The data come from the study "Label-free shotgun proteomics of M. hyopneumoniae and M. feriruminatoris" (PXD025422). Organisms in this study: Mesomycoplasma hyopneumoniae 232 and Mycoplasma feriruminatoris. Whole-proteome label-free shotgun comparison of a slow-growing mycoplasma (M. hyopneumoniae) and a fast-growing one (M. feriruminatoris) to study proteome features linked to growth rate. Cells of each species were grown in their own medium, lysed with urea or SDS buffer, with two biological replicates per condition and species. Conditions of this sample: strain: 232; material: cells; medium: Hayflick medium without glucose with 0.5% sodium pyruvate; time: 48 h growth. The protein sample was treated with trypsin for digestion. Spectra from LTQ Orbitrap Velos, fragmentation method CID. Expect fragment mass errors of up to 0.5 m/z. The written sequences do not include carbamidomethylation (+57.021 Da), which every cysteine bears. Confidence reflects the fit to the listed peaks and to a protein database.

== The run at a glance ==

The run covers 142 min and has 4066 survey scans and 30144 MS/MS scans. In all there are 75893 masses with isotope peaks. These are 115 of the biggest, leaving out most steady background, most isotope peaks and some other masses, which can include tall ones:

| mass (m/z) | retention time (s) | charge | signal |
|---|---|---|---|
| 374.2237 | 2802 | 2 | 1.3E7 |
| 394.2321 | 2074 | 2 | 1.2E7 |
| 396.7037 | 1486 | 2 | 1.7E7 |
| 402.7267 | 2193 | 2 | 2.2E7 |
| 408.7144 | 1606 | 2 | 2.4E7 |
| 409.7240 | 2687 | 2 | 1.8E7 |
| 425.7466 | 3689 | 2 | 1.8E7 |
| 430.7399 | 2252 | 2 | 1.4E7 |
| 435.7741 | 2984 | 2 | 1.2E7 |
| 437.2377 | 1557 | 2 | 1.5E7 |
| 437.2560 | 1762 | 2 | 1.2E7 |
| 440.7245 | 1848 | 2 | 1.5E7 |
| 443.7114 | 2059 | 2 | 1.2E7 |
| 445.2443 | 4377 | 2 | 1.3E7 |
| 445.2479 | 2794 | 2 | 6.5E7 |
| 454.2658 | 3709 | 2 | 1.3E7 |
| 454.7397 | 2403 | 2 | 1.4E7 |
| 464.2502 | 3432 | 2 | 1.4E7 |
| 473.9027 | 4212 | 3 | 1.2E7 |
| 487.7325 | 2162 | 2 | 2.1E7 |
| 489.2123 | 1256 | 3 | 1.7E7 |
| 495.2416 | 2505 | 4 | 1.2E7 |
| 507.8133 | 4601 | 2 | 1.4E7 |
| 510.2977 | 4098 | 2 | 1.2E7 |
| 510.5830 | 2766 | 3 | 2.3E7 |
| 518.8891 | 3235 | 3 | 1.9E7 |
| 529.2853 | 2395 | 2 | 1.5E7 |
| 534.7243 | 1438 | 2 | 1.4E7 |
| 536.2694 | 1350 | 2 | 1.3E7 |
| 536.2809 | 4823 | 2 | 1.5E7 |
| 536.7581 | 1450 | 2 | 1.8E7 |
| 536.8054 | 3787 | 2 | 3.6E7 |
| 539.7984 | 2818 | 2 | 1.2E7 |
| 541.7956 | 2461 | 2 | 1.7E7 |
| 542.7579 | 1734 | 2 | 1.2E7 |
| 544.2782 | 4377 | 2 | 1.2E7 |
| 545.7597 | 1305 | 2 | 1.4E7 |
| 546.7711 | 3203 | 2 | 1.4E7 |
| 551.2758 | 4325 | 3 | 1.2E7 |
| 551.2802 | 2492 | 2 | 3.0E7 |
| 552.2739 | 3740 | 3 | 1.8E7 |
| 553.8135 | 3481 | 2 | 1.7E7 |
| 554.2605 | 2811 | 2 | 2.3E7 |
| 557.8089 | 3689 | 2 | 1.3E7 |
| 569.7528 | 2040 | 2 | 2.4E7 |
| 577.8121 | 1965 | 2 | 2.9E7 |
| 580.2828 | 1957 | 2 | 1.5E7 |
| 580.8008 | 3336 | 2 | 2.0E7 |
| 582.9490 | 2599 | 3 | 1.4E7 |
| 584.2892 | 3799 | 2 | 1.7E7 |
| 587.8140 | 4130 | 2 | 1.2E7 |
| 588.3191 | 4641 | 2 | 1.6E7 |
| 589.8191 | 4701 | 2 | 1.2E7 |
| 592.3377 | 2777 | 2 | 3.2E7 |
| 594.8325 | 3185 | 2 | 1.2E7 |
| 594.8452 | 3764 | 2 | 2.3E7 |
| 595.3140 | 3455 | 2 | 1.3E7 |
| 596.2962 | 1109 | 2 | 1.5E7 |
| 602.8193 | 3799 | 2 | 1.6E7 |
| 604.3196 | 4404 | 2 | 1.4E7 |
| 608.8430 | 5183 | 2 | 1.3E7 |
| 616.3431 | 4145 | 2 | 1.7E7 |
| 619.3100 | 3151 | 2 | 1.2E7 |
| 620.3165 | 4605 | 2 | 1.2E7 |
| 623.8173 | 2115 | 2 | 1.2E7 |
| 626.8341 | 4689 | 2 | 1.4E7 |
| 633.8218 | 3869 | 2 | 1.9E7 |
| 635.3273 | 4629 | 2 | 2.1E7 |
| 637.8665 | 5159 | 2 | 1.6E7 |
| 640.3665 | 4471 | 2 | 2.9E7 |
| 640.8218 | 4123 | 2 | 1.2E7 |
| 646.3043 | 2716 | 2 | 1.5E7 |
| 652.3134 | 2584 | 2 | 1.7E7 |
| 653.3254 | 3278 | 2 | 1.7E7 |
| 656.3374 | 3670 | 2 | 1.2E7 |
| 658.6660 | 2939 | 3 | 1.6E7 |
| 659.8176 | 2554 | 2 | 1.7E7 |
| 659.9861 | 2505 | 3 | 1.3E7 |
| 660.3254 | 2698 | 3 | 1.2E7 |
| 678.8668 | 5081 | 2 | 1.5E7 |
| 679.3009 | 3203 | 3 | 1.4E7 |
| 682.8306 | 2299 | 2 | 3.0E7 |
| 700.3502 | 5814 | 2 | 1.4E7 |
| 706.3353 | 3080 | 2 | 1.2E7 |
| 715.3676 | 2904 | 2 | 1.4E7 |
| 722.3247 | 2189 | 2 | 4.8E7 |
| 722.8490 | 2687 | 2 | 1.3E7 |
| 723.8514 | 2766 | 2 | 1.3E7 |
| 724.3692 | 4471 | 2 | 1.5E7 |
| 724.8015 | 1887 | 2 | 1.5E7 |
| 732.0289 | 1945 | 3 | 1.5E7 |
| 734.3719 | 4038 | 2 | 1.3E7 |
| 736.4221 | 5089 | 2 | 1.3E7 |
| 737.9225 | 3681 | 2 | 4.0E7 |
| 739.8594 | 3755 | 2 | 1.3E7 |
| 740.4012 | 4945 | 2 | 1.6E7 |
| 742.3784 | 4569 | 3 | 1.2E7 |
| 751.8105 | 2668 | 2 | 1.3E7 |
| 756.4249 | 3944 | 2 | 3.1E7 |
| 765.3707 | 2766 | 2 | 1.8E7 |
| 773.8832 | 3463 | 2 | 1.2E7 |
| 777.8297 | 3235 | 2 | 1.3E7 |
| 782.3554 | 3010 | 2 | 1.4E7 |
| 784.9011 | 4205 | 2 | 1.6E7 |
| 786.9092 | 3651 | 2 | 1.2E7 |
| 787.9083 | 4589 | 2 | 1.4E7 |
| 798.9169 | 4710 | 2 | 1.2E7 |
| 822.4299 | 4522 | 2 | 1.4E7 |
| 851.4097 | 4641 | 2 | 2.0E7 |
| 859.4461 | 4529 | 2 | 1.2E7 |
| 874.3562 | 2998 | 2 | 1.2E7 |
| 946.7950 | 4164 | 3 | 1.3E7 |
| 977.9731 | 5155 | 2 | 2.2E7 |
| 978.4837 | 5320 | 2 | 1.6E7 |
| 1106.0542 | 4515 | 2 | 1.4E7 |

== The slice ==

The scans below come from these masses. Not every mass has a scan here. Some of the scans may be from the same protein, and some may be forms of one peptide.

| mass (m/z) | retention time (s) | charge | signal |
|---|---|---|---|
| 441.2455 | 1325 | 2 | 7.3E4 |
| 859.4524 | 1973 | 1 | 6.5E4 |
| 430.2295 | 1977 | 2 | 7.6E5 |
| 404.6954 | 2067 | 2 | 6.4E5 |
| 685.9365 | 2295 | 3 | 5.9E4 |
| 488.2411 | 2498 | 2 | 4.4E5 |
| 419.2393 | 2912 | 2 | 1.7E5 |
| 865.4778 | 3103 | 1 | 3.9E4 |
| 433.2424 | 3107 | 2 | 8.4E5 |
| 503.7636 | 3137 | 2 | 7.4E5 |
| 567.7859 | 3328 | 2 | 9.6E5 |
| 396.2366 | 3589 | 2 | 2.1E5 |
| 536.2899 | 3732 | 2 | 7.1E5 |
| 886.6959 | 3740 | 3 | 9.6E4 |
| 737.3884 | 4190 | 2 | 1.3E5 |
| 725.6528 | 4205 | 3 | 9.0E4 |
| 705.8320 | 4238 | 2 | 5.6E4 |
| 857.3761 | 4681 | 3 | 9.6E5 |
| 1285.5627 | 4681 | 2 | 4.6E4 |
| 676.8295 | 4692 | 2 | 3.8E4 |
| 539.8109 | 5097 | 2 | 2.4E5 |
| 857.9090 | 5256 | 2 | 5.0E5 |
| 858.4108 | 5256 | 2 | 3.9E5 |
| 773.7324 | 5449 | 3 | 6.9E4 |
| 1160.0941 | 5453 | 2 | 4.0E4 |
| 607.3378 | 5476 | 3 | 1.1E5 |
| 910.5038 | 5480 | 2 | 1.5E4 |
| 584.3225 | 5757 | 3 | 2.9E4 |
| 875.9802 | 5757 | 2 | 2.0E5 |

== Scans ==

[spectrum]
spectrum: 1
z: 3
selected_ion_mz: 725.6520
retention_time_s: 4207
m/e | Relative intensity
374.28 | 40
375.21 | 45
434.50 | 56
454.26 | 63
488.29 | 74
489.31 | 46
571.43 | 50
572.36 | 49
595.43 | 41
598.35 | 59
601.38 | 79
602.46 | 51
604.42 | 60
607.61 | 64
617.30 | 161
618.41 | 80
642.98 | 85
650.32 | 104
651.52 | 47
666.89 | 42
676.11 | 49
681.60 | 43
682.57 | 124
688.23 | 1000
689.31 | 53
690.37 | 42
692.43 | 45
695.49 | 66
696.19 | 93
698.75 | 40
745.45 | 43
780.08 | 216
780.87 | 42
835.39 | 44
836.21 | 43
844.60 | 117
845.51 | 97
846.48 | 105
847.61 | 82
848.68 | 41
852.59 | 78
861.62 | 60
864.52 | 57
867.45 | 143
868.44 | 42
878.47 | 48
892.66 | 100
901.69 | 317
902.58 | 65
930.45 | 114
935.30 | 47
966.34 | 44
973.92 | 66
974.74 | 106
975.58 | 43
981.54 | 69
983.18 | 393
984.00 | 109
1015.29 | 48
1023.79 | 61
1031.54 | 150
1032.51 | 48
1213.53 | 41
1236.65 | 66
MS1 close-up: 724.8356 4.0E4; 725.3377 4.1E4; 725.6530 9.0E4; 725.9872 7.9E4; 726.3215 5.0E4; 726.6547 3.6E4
Identified fragments:
mz,ion
454.26,y3 +FCK
867.45,y6 +HIY
1213.53,y9 +SCV
642.98,y10^2 +A
844.60,y13^2 +ENC
901.69,y14^2 +N
983.18,y15^2 +Y
688.23,y16^3 +P
374.28,b3 +LPY
488.29,b4 +N
861.62,b14^2
892.66,y14-H2O^2
617.30,y4 or b5
780.08,y12^2 or b13^2
1031.54,y16^2 or b9-H2O
868.44,y6 isotope
Assignment: LPYNENCASCVHIYFCK
Conf.: very strong
Source protein: Uncharacterized protein (mhp487, Q600G8, Mesomycoplasma hyopneumoniae)

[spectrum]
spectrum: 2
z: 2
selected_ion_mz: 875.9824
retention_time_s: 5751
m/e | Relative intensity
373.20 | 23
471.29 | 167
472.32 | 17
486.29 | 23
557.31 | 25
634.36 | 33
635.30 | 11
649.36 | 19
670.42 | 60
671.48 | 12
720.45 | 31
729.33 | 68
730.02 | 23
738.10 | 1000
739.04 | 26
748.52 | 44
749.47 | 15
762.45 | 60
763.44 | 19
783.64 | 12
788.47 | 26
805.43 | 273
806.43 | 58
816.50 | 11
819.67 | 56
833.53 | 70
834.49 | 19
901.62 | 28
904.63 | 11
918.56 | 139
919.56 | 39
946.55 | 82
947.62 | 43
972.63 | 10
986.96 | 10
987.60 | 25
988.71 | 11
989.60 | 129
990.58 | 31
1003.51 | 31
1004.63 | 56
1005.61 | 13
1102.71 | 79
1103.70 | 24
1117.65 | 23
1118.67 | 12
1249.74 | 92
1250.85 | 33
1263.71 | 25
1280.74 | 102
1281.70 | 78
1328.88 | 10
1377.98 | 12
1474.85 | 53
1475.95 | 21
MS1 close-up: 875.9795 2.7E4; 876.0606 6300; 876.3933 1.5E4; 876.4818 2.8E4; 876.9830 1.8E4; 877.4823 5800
Identified fragments:
mz,ion
471.29,y4
634.36,y5 +Y
748.52,y6 +N
805.43,y7 +G
918.56,y8 +L
989.60,y9 +A
1102.71,y10 +L
1249.74,y11 +F
1474.85,y13 +PQ
738.10,y13^2
819.67,y14^2 +Y
649.36,b5
762.45,b6 +L
833.53,b7 +A
946.55,b8 +L
1003.51,b9 +G
1117.65,b10 +N
1280.74,b11 +Y
788.47,y7-NH3
901.62,y8-NH3
816.50,b7-NH3
1263.71,b11-NH3
472.32,y4 isotope
635.30,y5 isotope
749.47,y6 isotope
763.44,b6 isotope
806.43,y7 isotope
834.49,b7 isotope
919.56,y8 isotope
947.62,b8 isotope
990.58,y9 isotope
1103.70,y10 isotope
1118.67,b10 isotope
1250.85,y11 isotope
1281.70,b11 isotope
1475.95,y13 isotope
Assignment: IYPQFLALGNYPLNK
Conf.: very strong
Source protein: Uncharacterized protein (mhp487, Q600G8, Mesomycoplasma hyopneumoniae)

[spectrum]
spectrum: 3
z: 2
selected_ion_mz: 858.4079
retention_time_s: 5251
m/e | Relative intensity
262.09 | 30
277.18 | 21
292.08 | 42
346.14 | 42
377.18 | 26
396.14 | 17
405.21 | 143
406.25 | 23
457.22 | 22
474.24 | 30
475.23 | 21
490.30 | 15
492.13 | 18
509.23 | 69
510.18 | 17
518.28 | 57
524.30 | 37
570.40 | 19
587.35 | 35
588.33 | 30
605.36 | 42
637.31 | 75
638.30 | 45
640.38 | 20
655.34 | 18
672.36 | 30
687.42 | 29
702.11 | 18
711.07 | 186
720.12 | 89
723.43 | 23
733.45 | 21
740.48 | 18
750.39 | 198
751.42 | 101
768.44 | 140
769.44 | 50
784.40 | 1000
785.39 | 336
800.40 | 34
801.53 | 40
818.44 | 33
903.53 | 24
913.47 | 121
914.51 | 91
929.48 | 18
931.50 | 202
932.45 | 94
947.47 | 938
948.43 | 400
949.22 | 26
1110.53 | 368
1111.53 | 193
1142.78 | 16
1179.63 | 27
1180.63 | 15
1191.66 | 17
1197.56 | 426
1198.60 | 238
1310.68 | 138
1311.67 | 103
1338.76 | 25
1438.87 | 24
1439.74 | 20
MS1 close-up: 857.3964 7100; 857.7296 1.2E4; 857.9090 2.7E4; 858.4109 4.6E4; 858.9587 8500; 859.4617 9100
Identified fragments:
mz,ion
262.09,y2 +SR
524.30,y4 +FD
687.42,y5 +Y
784.40,y6 +P
947.47,y7 +Y
474.24,y7^2
1110.53,y8 +Y
1197.56,y9 +S
1310.68,y10 +L
720.12,y11^2 +Q
801.53,y12^2 +Y
277.18,b2 +IY
405.21,b3 +Q
518.28,b4 +L
605.36,b5 +S
768.44,b6 +Y
931.50,b7 +Y
1191.66,b9 +PY
1338.76,b10 +F
929.48,y7-H2O
1179.63,y9-H2O
711.07,y11-H2O^2
587.35,b5-H2O
750.39,b6-H2O
913.47,b7-H2O
903.53,a7
406.25,b3 isotope
769.44,b6 isotope
785.39,y6 isotope
932.45,b7 isotope
948.43,y7 isotope
1111.53,y8 isotope
1180.63,y9-H2O isotope
1198.60,y9 isotope
1311.67,y10 isotope
Assignment: IYQLSYYPYFDSR at M+1
Conf.: very strong
Source protein: Uncharacterized protein (mhp487, Q600G8, Mesomycoplasma hyopneumoniae)

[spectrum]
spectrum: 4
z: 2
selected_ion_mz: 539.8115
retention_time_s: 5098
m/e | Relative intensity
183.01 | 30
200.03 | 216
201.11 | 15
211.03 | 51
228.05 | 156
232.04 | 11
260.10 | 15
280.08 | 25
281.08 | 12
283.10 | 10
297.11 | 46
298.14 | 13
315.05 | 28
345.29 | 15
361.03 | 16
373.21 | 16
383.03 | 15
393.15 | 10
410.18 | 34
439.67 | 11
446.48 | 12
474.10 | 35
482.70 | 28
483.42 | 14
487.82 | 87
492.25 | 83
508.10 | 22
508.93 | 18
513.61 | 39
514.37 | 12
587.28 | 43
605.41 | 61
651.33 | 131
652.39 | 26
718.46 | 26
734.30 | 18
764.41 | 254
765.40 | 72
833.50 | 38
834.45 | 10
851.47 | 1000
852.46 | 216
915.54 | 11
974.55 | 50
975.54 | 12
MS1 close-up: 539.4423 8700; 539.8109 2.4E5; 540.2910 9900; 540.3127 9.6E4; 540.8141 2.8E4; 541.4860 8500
Identified fragments:
mz,ion
373.21,y3 +LLK
651.33,y5 +DY
764.41,y6 +I
851.47,y7 +S
482.70,y8^2 +L
228.05,b2 +NL
315.05,b3 +S
833.50,y7-H2O
211.03,b2-NH3
297.11,b3-H2O
410.18,b4-H2O
200.03,a2
652.39,y5 isotope
765.40,y6 isotope
852.46,y7 isotope
Assignment: NLSIDYLLK
Conf.: very strong
Source protein: Uncharacterized protein (mhp487, Q600G8, Mesomycoplasma hyopneumoniae)

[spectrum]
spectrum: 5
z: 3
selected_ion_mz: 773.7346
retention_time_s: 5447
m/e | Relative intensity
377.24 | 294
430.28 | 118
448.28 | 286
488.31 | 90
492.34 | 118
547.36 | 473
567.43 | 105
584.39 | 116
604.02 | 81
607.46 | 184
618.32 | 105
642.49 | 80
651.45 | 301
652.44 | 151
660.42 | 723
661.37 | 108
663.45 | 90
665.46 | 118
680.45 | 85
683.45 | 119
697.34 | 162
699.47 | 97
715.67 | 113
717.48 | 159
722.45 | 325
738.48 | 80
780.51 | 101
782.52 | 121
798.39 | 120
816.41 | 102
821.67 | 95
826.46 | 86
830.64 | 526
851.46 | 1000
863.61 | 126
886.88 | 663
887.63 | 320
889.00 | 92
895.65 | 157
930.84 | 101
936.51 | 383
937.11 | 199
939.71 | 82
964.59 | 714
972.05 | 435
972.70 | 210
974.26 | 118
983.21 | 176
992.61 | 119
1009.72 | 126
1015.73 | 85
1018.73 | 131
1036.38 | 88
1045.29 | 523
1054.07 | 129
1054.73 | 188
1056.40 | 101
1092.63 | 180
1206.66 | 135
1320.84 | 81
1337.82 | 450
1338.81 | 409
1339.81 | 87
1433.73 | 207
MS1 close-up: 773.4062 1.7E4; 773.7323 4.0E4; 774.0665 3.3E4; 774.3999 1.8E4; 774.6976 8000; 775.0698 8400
Identified fragments:
mz,ion
377.24,y3 +TEK
448.28,y4 +A
547.36,y5 +V
660.42,y6 +I
1015.73,y9 +EII
889.00,y16^2
939.71,y17^2 +T
983.21,y18^2 +S
1018.73,y19^2 +A
1054.07,y20^2 +A
816.41,b9
1433.73,b14
830.64,b16^2 +II
886.88,b17^2 +I
936.51,b18^2 +V
972.05,b19^2 +A
430.28,y4-H2O
1009.72,y19-H2O^2
699.47,b8-H2O
798.39,b9-H2O
821.67,b16-H2O^2
717.48,b8 or b14^2
661.37,y6 isotope
Assignment: VIAASTSSVDEDEEIIIVATEK
Conf.: very strong
Source protein: Uncharacterized protein (mhp487, Q600G8, Mesomycoplasma hyopneumoniae)

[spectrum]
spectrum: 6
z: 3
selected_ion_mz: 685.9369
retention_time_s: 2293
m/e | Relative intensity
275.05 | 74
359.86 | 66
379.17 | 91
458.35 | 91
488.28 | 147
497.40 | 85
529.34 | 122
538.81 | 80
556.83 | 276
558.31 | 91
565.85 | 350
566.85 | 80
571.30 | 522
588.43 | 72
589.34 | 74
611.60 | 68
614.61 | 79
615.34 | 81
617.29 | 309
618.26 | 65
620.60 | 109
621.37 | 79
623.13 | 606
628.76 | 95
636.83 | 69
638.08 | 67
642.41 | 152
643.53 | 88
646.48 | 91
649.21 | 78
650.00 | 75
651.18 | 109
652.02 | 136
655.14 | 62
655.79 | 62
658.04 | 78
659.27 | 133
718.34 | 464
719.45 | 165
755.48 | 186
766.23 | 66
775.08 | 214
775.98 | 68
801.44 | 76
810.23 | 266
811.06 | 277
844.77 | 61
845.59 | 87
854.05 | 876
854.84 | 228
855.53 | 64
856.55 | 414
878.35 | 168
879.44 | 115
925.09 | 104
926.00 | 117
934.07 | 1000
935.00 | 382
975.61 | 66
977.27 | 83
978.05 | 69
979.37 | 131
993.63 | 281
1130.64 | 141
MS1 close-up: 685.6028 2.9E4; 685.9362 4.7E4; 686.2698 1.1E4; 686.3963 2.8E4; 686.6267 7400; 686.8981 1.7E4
Identified fragments:
mz,ion
275.05,y2 +QK
718.34,y5 +PWC
359.86,y5^2
878.35,y6 +C
979.37,y7 +T
651.18,y10^2 +HNA
775.08,y12^2 +CS
810.23,y13^2 +A
854.05,y14^2 +S
934.07,y15^2 +C
623.13,y15^3
977.27,y16^2 +S
538.81,b10^2
589.34,b11^2 +T
811.06,b14^2 +CPW
642.41,y10-H2O^2
801.44,y13-H2O^2
649.21,b6-H2O
719.45,y5 isotope
879.44,y6 isotope
Assignment: TSCSACSHNATCPWCQK at M+1
Conf.: very strong
Source protein: Uncharacterized protein (mhp487, Q600G8, Mesomycoplasma hyopneumoniae)

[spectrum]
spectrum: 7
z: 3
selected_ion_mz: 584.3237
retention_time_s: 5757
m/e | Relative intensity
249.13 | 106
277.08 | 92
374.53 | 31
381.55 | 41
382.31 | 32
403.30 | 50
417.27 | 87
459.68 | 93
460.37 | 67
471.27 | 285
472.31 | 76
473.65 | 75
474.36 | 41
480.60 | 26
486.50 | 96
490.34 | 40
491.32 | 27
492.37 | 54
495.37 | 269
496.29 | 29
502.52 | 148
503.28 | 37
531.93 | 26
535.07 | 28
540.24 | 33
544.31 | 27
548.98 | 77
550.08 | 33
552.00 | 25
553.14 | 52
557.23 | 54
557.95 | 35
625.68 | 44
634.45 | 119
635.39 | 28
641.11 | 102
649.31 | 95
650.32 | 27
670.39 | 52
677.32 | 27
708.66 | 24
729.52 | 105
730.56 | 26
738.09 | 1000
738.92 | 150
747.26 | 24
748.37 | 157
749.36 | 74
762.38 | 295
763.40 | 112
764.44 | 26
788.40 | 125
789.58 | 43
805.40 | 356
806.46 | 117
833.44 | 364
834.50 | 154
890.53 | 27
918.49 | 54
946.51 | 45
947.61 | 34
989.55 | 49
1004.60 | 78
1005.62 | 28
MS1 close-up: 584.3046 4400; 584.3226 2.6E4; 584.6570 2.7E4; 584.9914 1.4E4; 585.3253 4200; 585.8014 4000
Same neutral mass as scan 2, at another charge and at about the same time. Recurring here: that scan's b8, y4, y5, y6, y7, y8, y9 and y13^2.
Identified fragments:
mz,ion
471.27,y4
634.45,y5 +Y
748.37,y6 +N
805.40,y7 +G
403.30,y7^2
918.49,y8 +L
459.68,y8^2
989.55,y9 +A
495.37,y9^2
738.09,y13^2
277.08,b2 +IY
649.31,b5 +PQF
762.38,b6 +L
833.44,b7 +A
417.27,b7^2
946.51,b8 +L
502.52,b9^2 +G
641.11,b11^2 +NY
788.40,y7-NH3
249.13,a2
472.31,y4 isotope
635.39,y5 isotope
650.32,b5 isotope
749.36,y6 isotope
763.40,b6 isotope
789.58,y7-NH3 isotope
806.46,y7 isotope
834.50,b7 isotope
947.61,b8 isotope
Assignment: IYPQFLALGNYPLNK
Conf.: very strong
Source protein: Uncharacterized protein (mhp487, Q600G8, Mesomycoplasma hyopneumoniae)

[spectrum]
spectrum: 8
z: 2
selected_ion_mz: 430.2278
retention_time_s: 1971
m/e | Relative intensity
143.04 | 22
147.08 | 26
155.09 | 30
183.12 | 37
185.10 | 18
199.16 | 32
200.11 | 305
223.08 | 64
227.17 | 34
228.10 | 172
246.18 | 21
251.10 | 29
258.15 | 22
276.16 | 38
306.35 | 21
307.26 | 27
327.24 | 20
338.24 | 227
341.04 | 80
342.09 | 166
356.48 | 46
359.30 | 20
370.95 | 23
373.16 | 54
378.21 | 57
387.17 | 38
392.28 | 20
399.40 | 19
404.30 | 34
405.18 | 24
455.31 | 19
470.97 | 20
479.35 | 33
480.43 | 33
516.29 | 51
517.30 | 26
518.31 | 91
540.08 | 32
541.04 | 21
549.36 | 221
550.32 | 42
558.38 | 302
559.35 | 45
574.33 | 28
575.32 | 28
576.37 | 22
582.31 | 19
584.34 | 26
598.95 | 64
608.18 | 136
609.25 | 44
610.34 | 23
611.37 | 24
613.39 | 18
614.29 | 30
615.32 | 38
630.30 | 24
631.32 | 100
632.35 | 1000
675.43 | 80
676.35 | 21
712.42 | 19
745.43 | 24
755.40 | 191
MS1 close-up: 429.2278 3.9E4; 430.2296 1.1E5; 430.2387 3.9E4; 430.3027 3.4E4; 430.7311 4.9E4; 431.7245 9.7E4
Identified fragments:
mz,ion
147.08,y1 +K
276.16,y2 +E
405.18,y3 +E
518.31,y4 +I
632.35,y5 +N
745.43,y6 +I
228.10,b2 +NI
342.09,b3 +N
455.31,b4 +I
584.34,b5 +E
258.15,y2-H2O
387.17,y3-H2O
614.29,y5-H2O
615.32,y5-NH3
200.11,a2
Assignment: NINIEEK
Conf.: very strong
Source protein: Uncharacterized protein (mhp487, Q600G8, Mesomycoplasma hyopneumoniae)

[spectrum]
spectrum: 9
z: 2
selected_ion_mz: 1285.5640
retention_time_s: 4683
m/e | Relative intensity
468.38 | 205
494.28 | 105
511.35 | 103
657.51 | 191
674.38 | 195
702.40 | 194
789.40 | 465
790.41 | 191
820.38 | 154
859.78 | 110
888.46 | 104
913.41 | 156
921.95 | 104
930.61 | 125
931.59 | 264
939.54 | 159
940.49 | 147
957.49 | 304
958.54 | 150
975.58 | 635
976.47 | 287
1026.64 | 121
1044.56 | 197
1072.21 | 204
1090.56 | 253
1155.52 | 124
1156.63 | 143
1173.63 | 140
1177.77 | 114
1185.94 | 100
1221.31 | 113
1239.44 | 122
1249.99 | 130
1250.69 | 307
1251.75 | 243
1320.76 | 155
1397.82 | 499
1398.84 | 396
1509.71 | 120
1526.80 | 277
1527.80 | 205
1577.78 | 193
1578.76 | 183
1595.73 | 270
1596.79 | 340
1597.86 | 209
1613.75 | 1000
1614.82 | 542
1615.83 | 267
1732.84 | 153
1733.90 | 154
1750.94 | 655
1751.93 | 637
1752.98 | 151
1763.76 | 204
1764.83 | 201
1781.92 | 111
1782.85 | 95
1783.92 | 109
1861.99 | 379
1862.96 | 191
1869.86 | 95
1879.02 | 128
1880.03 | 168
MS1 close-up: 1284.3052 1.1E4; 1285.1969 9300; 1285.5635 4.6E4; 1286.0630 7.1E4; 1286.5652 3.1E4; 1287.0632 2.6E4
Identified fragments:
mz,ion
468.38,y4
702.40,y6 +SF
789.40,y7 +S
888.46,y8 +V
975.58,y9 +S
1090.56,y10 +D
1250.69,y11 +C
1397.82,y12 +F
1526.80,y13 +E
1613.75,y14 +S
1750.94,y15 +H
1879.02,y16 +Q
1072.21,y18^2 +TY
1221.31,y21^2 +ANI
820.38,b7
957.49,b8 +H
1044.56,b9 +S
1173.63,b10 +E
1320.76,b11 +F
1595.73,b13 +CD
1781.92,b15 +SV
1509.71,y13-NH3
1596.79,y14-NH3
1732.84,y15-H2O
511.35,b5-H2O
674.38,b6-H2O
939.54,b8-H2O
1026.64,b9-H2O
1155.52,b10-H2O
1156.63,b10-NH3
1577.78,b13-H2O
1763.76,b15-H2O
790.41,y7 isotope
976.47,y9 isotope
1251.75,y11 isotope
1398.84,y12 isotope
1527.80,y13 isotope
1578.76,b13-H2O isotope
1597.86,y14-NH3 isotope
1614.82,y14 isotope
1733.90,y15-H2O isotope
1751.93,y15 isotope
1782.85,b15 isotope
1880.03,y16 isotope
Assignment: EANITYQHSEFCDSVSSFSSFK
Conf.: very strong
Source protein: Uncharacterized protein (mhp487, Q600G8, Mesomycoplasma hyopneumoniae)

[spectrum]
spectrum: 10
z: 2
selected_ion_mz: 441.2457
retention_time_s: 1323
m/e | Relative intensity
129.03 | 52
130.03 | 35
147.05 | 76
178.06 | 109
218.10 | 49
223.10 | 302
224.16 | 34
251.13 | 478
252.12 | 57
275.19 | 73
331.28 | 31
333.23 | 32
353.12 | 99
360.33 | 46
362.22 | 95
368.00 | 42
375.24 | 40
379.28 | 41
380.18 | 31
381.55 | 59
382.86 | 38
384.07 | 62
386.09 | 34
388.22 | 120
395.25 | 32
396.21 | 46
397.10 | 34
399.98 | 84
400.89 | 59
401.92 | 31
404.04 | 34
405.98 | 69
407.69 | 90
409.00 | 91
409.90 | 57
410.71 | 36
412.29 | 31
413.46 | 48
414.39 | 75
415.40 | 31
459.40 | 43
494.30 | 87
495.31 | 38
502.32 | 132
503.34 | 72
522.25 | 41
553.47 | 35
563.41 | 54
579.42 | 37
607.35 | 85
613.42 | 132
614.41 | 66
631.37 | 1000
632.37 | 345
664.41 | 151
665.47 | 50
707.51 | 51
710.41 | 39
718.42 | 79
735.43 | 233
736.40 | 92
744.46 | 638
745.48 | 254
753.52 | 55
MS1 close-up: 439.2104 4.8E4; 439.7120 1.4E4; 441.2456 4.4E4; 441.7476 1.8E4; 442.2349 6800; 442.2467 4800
Identified fragments:
mz,ion
147.05,y1 +K
218.10,y2 +A
275.19,y3 +G
388.22,y4 +L
502.32,y5 +N
631.37,y6 +E
744.46,y7 +L
251.13,b2 +HL
494.30,b4 +EN
607.35,b5 +L
664.41,b6 +G
735.43,b7 +A
613.42,y6-H2O
362.22,b3-H2O
718.42,b7-NH3
223.10,a2
495.31,b4 isotope
632.37,y6 isotope
665.47,b6 isotope
736.40,b7 isotope
745.48,y7 isotope
Assignment: HLENLGAK
Conf.: very strong
Source protein: Uncharacterized protein (mhp487, Q600G8, Mesomycoplasma hyopneumoniae)

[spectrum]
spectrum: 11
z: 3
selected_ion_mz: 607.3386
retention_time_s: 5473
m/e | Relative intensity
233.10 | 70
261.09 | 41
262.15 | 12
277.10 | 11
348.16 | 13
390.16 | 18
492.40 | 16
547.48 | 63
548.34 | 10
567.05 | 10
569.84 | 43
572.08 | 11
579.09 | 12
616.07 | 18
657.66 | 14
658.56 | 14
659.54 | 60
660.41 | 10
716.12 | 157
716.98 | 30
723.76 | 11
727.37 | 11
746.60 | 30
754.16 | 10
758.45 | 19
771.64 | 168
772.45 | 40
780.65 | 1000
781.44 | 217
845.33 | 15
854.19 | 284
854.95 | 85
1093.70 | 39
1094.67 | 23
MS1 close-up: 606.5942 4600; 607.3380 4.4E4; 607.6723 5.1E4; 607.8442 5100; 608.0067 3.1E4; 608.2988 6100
Identified fragments:
mz,ion
746.60,y6
1093.70,y9 +PSY
547.48,y9^2
716.12,y12^2 +LSH
780.65,y13^2 +E
854.19,y14^2 +F
569.84,y14^3
261.09,b2 +IF
771.64,y13-H2O^2
233.10,a2
1094.67,y9 isotope
Assignment: IFELSHPSYPYILLK
Conf.: very strong
Source protein: Uncharacterized protein (mhp487, Q600G8, Mesomycoplasma hyopneumoniae)

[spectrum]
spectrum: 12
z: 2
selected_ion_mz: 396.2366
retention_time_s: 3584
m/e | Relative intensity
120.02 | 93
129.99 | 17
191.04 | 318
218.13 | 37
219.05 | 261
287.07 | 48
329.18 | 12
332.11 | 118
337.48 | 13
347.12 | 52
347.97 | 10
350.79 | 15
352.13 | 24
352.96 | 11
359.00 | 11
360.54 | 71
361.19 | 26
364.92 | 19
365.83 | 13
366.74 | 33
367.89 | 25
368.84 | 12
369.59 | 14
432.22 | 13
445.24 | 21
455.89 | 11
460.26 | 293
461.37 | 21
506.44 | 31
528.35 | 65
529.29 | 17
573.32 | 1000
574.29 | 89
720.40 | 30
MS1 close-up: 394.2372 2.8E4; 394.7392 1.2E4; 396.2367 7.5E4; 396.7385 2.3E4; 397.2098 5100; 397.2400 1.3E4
Identified fragments:
mz,ion
218.13,y2 +AK
347.12,y3 +E
460.26,y4 +L
573.32,y5 +L
287.07,y5^2
720.40,y6 +F
361.19,y6^2
219.05,b2 +AF
332.11,b3 +L
445.24,b4 +L
574.29,b5 +E
191.04,a2
120.02,Imm-F
461.37,y4 isotope
Assignment: AFLLEAK
Conf.: very strong
Source protein: Uncharacterized protein (mhp487, Q600G8, Mesomycoplasma hyopneumoniae)

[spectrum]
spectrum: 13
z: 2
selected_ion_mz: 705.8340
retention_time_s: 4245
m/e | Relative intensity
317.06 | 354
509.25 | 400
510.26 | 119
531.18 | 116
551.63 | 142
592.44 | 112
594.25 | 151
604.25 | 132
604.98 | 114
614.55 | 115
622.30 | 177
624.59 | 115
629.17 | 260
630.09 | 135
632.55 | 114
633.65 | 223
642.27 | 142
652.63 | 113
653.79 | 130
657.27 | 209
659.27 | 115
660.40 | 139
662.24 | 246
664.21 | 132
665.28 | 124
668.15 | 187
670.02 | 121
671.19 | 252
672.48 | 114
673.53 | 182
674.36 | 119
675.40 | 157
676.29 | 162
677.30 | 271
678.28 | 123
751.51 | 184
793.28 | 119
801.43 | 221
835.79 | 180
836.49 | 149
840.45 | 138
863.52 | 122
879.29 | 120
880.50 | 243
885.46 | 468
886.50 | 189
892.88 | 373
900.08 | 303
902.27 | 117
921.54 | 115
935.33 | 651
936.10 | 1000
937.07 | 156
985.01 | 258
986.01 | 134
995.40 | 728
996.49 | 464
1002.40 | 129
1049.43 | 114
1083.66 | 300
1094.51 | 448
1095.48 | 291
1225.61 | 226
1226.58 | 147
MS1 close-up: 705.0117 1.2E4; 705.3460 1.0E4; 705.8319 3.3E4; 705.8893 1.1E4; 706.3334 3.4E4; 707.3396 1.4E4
Identified fragments:
mz,ion
509.25,y4
622.30,y5 +L
751.51,y6 +E
880.50,y7 +E
995.40,y8 +D
1094.51,y9 +V
1225.61,y10 +M
317.06,b3 +NAM
531.18,b5 +VD
1049.43,b9
642.27,b6-H2O
510.26,y4 isotope
996.49,y8 isotope
1095.48,y9 isotope
1226.58,y10 isotope
Assignment: NAMVDEELFNTK
Conf.: very strong
Source protein: Uncharacterized protein (mhp487, Q600G8, Mesomycoplasma hyopneumoniae)

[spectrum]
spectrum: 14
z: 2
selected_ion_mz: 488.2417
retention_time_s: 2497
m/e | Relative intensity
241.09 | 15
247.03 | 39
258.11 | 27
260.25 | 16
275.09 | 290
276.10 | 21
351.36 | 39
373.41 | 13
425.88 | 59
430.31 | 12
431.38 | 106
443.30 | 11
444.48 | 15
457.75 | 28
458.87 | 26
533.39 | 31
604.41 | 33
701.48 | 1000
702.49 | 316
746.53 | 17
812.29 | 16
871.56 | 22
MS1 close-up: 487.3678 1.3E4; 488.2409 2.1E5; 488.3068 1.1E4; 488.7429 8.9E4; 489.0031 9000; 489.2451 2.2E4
Identified fragments:
mz,ion
260.25,y2 +LK
373.41,y3 +I
533.39,y4 +C
604.41,y5 +A
701.48,y6 +P
351.36,y6^2
431.38,y7^2 +C
275.09,b2 +NC
443.30,b4 +PA
258.11,b2-NH3
247.03,a2
702.49,y6 isotope
Assignment: NCPACILK
Conf.: very strong
Source protein: Uncharacterized protein (mhp487, Q600G8, Mesomycoplasma hyopneumoniae)

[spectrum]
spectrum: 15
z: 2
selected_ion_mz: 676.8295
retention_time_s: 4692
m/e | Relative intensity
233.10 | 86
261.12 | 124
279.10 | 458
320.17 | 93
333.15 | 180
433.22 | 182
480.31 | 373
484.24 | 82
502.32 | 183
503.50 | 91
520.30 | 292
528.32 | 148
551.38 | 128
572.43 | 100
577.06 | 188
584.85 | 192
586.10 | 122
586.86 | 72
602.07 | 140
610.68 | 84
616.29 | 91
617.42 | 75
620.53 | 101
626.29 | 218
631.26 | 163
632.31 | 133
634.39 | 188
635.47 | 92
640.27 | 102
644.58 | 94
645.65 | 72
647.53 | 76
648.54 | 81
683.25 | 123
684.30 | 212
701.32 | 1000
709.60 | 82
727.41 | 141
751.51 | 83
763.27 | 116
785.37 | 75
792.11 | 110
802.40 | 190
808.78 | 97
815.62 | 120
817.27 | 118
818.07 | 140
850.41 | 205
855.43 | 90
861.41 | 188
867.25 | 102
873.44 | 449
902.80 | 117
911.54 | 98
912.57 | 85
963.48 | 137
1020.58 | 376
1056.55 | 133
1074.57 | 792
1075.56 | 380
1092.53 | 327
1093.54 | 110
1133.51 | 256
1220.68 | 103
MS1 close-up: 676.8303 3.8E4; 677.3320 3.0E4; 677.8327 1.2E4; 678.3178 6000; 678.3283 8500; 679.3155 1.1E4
Relative to scan 11, the neutral mass is about 467.35 Da lighter. Shifted by that mass, divided by the ion's charge: scan 11's y6 to 279.10 (y2 here), y9 to 626.29 (y5 here), y14^2 to 620.53 (y10^2 here).
Identified fragments:
mz,ion
279.10,y2 +PY
626.29,y5 +PSY
763.27,y6 +H
850.41,y7 +S
963.48,y8 +L
1092.53,y9 +E
620.53,y10^2 +F
727.41,b6
911.54,b8 +PS
1074.57,b9 +Y
572.43,b5-H2O
1056.55,b9-H2O
233.10,a2
261.12,b2 or y2-H2O
1075.56,b9 isotope
1093.54,y9 isotope
Assignment: IFELSHPSYPY
Conf.: very strong
Source protein: Uncharacterized protein (mhp487, Q600G8, Mesomycoplasma hyopneumoniae)

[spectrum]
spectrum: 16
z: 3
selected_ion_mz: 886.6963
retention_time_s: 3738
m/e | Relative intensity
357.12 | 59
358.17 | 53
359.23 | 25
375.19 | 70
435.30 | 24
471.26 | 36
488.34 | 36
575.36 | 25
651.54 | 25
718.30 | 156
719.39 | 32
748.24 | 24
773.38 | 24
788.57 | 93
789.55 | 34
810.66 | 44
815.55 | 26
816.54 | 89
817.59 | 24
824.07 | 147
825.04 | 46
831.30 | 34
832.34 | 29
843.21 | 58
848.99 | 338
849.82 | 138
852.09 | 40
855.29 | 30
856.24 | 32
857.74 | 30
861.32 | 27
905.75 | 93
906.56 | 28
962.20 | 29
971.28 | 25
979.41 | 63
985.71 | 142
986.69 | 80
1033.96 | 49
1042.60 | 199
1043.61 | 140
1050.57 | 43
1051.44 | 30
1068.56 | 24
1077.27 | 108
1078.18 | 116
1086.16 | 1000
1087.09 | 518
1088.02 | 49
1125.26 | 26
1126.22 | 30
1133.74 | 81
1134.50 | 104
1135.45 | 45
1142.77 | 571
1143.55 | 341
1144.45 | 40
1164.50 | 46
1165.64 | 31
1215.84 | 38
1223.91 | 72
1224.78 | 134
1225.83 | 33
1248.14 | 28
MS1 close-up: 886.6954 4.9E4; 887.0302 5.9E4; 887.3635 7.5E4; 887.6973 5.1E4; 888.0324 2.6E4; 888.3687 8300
Identified fragments:
mz,ion
435.30,y3 +CQK
718.30,y5 +PW
979.41,y7 +TC
1050.57,y8 +A
1164.50,y9 +N
788.57,y12^2 +CNH
824.07,y13^2 +A
905.75,y14^2 +Y
985.71,y15^2 +C
1042.60,y16^2 +N
1086.16,y17^2 +S
1142.77,y18^2 +L
1223.91,y19^2 +Y
816.54,y19^3
848.99,y20^3 +P
375.19,b3 +NPY
488.34,b4 +L
575.36,b5 +S
861.32,y6-NH3
357.12,b3-H2O
471.26,b4-NH3
719.39,y5 isotope
1051.44,y8 isotope
1165.64,y9 isotope
Assignment: NPYLSNCYACNHNATCPWCQK
Conf.: very strong
Source protein: Uncharacterized protein (mhp487, Q600G8, Mesomycoplasma hyopneumoniae)

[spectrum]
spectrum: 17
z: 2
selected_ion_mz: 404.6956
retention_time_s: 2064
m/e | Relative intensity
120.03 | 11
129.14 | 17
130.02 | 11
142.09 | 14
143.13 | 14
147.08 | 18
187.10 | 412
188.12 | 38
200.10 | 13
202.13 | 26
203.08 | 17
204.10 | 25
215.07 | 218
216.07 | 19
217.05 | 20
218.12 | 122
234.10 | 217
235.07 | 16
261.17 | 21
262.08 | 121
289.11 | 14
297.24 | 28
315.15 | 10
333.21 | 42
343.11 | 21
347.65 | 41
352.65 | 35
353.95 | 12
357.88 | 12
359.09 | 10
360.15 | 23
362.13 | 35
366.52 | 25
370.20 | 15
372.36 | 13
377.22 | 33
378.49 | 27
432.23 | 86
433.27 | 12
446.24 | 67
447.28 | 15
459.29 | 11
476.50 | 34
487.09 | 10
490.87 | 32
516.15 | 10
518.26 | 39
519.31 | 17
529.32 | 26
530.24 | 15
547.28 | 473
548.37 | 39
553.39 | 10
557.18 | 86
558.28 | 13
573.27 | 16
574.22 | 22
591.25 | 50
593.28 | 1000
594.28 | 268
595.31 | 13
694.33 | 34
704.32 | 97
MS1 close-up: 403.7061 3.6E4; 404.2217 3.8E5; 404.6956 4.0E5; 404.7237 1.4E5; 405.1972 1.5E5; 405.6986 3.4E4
Identified fragments:
mz,ion
218.12,y2 +AK
333.21,y3 +D
432.23,y4 +V
547.28,y5 +D
694.33,y6 +F
347.65,y6^2
262.08,b2 +NF
377.22,b3 +D
591.25,b5 +VD
529.32,y5-H2O
360.15,b3-NH3
574.22,b5-NH3
234.10,a2
433.27,y4 isotope
548.37,y5 isotope
Assignment: NFDVDAK
Conf.: very strong
Source protein: Uncharacterized protein (mhp487, Q600G8, Mesomycoplasma hyopneumoniae)

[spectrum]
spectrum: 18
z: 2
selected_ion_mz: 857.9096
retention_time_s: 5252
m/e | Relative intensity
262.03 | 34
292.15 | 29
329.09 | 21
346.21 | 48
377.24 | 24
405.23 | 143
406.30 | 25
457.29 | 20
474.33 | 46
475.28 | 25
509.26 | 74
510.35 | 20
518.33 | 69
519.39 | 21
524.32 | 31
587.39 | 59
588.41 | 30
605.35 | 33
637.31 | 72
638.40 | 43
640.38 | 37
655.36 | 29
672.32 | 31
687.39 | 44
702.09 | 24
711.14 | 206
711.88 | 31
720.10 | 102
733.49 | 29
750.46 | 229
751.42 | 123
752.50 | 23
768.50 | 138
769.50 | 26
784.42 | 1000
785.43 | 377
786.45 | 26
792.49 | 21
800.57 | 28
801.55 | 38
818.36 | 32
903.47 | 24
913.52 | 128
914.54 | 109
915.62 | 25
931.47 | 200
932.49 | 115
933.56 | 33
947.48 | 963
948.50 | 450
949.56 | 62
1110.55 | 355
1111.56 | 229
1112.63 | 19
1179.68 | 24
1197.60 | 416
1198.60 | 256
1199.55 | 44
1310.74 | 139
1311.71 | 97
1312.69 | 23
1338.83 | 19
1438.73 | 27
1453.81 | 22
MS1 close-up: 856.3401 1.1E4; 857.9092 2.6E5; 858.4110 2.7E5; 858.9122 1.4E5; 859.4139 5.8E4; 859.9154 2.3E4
Identified fragments:
mz,ion
524.32,y4
687.39,y5 +Y
784.42,y6 +P
947.48,y7 +Y
474.33,y7^2
1110.55,y8 +Y
1197.60,y9 +S
1310.74,y10 +L
1438.73,y11 +Q
720.10,y11^2
801.55,y12^2 +Y
405.23,b3 +IYQ
518.33,b4 +L
605.35,b5 +S
768.50,b6 +Y
931.47,b7 +Y
1338.83,b10 +PYF
1453.81,b11 +D
1179.68,y9-H2O
711.14,y11-H2O^2
587.39,b5-H2O
750.46,b6-H2O
913.52,b7-H2O
903.47,a7
406.30,b3 isotope
519.39,b4 isotope
769.50,b6 isotope
785.43,y6 isotope
932.49,b7 isotope
948.50,y7 isotope
1111.56,y8 isotope
1198.60,y9 isotope
1311.71,y10 isotope
Assignment: IYQLSYYPYFDSR
Conf.: very strong
Source protein: Uncharacterized protein (mhp487, Q600G8, Mesomycoplasma hyopneumoniae)

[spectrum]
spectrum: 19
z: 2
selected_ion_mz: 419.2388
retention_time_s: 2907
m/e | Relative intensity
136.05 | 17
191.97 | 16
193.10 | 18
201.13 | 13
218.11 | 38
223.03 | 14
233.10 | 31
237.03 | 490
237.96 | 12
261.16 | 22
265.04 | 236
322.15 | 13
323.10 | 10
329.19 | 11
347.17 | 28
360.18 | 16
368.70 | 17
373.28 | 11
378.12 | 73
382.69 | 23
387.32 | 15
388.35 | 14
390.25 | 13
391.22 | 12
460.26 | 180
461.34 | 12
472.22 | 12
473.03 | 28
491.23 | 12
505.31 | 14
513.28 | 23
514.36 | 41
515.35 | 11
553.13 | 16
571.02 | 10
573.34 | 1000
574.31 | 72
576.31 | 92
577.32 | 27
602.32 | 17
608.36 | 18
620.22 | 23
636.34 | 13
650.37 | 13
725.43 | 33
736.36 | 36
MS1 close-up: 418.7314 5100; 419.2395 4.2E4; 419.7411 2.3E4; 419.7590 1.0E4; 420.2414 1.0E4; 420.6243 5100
Identified fragments:
mz,ion
218.11,y2 +AK
347.17,y3 +E
460.26,y4 +L
573.34,y5 +L
736.36,y6 +Y
265.04,b2 +TY
378.12,b3 +L
620.22,b5 +LE
237.03,a2
461.34,y4 isotope
574.31,y5 isotope
Assignment: TYLLEAK
Conf.: very strong
Source protein: Uncharacterized protein (mhp487, Q600G8, Mesomycoplasma hyopneumoniae)

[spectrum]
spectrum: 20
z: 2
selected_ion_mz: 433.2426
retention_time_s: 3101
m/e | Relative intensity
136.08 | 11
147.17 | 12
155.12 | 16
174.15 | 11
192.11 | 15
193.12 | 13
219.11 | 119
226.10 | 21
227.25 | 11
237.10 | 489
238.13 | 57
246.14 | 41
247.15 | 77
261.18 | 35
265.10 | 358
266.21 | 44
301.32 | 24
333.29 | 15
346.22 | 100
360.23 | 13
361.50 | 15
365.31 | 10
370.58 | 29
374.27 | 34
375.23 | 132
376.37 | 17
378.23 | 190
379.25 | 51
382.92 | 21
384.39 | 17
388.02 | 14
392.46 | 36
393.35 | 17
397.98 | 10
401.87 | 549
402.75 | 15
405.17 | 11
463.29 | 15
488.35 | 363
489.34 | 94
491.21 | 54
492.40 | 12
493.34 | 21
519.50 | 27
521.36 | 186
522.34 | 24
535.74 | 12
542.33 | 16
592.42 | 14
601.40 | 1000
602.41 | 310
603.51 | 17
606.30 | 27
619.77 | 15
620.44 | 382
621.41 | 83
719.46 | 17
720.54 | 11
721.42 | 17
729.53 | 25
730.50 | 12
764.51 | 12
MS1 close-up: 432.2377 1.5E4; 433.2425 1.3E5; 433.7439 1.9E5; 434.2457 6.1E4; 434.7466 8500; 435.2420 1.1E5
Identified fragments:
mz,ion
246.14,y2 +AR
375.23,y3 +E
488.35,y4 +L
601.40,y5 +L
301.32,y5^2
382.92,y6^2 +Y
265.10,b2 +TY
378.23,b3 +L
491.21,b4 +L
620.44,b5 +E
247.15,b2-H2O
237.10,a2
376.37,y3 isotope
379.25,b3 isotope
489.34,y4 isotope
492.40,b4 isotope
602.41,y5 isotope
621.41,b5 isotope
Assignment: TYLLEAR
Conf.: very strong
Source protein: Uncharacterized protein (mhp487, Q600G8, Mesomycoplasma hyopneumoniae)

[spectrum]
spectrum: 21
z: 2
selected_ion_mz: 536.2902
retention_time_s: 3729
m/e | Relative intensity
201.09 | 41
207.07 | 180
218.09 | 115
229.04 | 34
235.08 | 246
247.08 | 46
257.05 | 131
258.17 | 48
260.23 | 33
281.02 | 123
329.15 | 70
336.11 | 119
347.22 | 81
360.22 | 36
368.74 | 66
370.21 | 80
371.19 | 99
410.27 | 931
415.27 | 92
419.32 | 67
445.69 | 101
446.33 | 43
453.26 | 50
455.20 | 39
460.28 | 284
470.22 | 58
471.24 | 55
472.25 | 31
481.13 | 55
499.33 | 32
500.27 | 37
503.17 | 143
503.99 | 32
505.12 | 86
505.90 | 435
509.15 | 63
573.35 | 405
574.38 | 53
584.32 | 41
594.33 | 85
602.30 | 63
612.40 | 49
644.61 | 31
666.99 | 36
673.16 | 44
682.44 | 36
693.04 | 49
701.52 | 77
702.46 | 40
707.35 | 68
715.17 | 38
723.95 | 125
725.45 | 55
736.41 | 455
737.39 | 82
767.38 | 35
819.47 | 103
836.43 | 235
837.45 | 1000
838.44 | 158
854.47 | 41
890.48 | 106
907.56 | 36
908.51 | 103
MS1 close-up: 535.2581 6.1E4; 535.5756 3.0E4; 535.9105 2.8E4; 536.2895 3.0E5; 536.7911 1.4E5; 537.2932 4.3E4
Compared with scan 19, the neutral mass is about 234.10 Da heavier. Recurring here: that scan's y2, y3, y4, y5 and y6. Shifted by that mass: scan 19's b2 to 499.33 (b4 here), b3 to 612.40 (b5 here), b5 to 854.47 (b7 here).
Identified fragments:
mz,ion
218.09,y2 +AK
347.22,y3 +E
460.28,y4 +L
573.35,y5 +L
736.41,y6 +Y
368.74,y6^2
837.45,y7 +T
908.51,y8 +A
235.08,b2 +YA
336.11,b3 +T
499.33,b4 +Y
612.40,b5 +L
725.45,b6 +L
854.47,b7 +E
201.09,y2-NH3
329.15,y3-H2O
819.47,y7-H2O
410.27,y7-H2O^2
890.48,y8-H2O
445.69,y8-H2O^2
481.13,b4-H2O
594.33,b5-H2O
707.35,b6-H2O
836.43,b7-H2O
207.07,a2
584.32,a5
574.38,y5 isotope
737.39,y6 isotope
838.44,y7 isotope
Assignment: YATYLLEAK
Conf.: very strong
Source protein: Uncharacterized protein (mhp487, Q600G8, Mesomycoplasma hyopneumoniae)

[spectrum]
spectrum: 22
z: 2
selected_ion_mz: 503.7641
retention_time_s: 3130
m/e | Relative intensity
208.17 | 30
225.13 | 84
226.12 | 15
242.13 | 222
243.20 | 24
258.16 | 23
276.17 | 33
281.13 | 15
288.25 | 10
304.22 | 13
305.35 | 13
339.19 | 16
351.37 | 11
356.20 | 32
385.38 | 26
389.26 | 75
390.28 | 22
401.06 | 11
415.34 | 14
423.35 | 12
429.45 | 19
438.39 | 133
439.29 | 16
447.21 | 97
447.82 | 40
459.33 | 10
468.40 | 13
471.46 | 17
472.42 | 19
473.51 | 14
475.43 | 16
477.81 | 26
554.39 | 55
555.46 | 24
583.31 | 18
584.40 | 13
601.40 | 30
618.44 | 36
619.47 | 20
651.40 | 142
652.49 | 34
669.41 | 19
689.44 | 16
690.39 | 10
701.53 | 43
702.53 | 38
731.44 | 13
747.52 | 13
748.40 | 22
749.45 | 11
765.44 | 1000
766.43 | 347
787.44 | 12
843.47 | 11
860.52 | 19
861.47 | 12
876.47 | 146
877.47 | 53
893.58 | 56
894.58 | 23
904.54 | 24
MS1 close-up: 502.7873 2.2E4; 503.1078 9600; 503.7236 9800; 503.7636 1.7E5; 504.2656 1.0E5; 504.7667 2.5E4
Identified fragments:
mz,ion
276.17,y2 +EK
389.26,y3 +I
651.40,y5 +FD
765.44,y6 +N
893.58,y7 +Q
447.21,y7^2
242.13,b2 +LQ
356.20,b3 +N
618.44,b5 +FD
258.16,y2-H2O
748.40,y6-NH3
876.47,y7-NH3
438.39,y7-H2O^2
225.13,b2-NH3
601.40,b5-NH3
390.28,y3 isotope
652.49,y5 isotope
749.45,y6-NH3 isotope
766.43,y6 isotope
877.47,y7-NH3 isotope
894.58,y7 isotope
Assignment: LQNFDIEK
Conf.: very strong
Source protein: Uncharacterized protein (mhp487, Q600G8, Mesomycoplasma hyopneumoniae)

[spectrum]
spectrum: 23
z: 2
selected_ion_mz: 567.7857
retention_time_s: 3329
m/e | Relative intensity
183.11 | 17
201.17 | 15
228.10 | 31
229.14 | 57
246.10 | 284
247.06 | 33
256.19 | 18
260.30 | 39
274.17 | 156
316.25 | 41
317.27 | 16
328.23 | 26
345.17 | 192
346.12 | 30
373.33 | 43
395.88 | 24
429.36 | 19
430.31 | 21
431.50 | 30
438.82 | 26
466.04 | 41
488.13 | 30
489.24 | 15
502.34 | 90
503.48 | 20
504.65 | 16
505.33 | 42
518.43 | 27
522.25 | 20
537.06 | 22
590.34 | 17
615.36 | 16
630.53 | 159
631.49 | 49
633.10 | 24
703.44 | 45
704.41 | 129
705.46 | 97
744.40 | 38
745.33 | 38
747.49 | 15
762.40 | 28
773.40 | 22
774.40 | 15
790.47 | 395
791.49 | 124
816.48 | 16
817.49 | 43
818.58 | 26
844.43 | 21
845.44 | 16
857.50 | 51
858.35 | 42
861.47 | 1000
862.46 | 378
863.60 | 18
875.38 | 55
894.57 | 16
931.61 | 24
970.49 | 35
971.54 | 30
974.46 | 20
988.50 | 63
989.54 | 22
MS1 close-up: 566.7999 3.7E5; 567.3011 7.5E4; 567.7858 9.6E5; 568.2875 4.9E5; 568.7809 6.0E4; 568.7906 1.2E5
Identified fragments:
mz,ion
260.30,y2 +LK
373.33,y3 +L
502.34,y4 +E
630.53,y5 +Q
790.47,y6 +C
395.88,y6^2
861.47,y7 +A
274.17,b2 +CL
345.17,b3 +A
505.33,b4 +C
762.40,b6 +QE
875.38,b7 +L
988.50,b8 +L
773.40,y6-NH3
844.43,y7-NH3
256.19,b2-H2O
744.40,b6-H2O
857.50,b7-H2O
970.49,b8-H2O
246.10,a2
503.48,y4 isotope
631.49,y5 isotope
791.49,y6 isotope
862.46,y7 isotope
989.54,b8 isotope
Assignment: CLACQELLK
Conf.: very strong
Source protein: Uncharacterized protein (mhp487, Q600G8, Mesomycoplasma hyopneumoniae)

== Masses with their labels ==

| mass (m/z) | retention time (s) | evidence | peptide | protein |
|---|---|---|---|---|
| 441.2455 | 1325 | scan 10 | HLENLGAK | mhp487 |
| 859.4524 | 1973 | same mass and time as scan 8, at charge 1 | NINIEEK | mhp487 |
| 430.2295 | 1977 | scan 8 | NINIEEK | mhp487 |
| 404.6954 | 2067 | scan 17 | NFDVDAK | mhp487 |
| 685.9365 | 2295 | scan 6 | TSCSACSHNATCPWCQK at M+1 | mhp487 |
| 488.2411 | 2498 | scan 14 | NCPACILK | mhp487 |
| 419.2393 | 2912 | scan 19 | TYLLEAK | mhp487 |
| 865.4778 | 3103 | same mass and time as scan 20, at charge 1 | TYLLEAR | mhp487 |
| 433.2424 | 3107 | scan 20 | TYLLEAR | mhp487 |
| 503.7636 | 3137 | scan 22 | LQNFDIEK | mhp487 |
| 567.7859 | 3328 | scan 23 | CLACQELLK | mhp487 |
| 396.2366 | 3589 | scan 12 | AFLLEAK | mhp487 |
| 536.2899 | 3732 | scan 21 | YATYLLEAK | mhp487 |
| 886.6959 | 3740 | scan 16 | NPYLSNCYACNHNATCPWCQK | mhp487 |
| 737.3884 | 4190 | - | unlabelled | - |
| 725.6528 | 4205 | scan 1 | LPYNENCASCVHIYFCK | mhp487 |
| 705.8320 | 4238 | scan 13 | NAMVDEELFNTK | mhp487 |
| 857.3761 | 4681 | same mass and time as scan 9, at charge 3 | EANITYQHSEFCDSVSSFSSFK | mhp487 |
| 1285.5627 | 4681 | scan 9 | EANITYQHSEFCDSVSSFSSFK | mhp487 |
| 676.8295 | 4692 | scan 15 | IFELSHPSYPY | mhp487 |
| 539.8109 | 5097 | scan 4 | NLSIDYLLK | mhp487 |
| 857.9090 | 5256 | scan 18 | IYQLSYYPYFDSR | mhp487 |
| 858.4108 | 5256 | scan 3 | IYQLSYYPYFDSR at M+1 | mhp487 |
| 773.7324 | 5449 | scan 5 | VIAASTSSVDEDEEIIIVATEK | mhp487 |
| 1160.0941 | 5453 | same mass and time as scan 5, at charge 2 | VIAASTSSVDEDEEIIIVATEK | mhp487 |
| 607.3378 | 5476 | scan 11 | IFELSHPSYPYILLK | mhp487 |
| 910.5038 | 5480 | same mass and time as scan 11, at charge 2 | IFELSHPSYPYILLK | mhp487 |
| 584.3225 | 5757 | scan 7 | IYPQFLALGNYPLNK | mhp487 |
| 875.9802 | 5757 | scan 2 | IYPQFLALGNYPLNK | mhp487 |

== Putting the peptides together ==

- Scans 1, 2, 3, 4, 5, 6, 7, 8, 9, 10, 11, 12, 13, 14, 15, 16, 17, 18, 19, 20, 21, 22 and 23: 21 peptides of Uncharacterized protein (mhp487, Q600G8, Mesomycoplasma hyopneumoniae). These scans cover residues 295-333, 336-350, 402-408, 428-463, 485-491, 503-510, 528-536, 547-554, 605-613, 616-635, 648-664, 671-677, 690-698, 744-758, 783-794 and 821-842 of its 879 residues.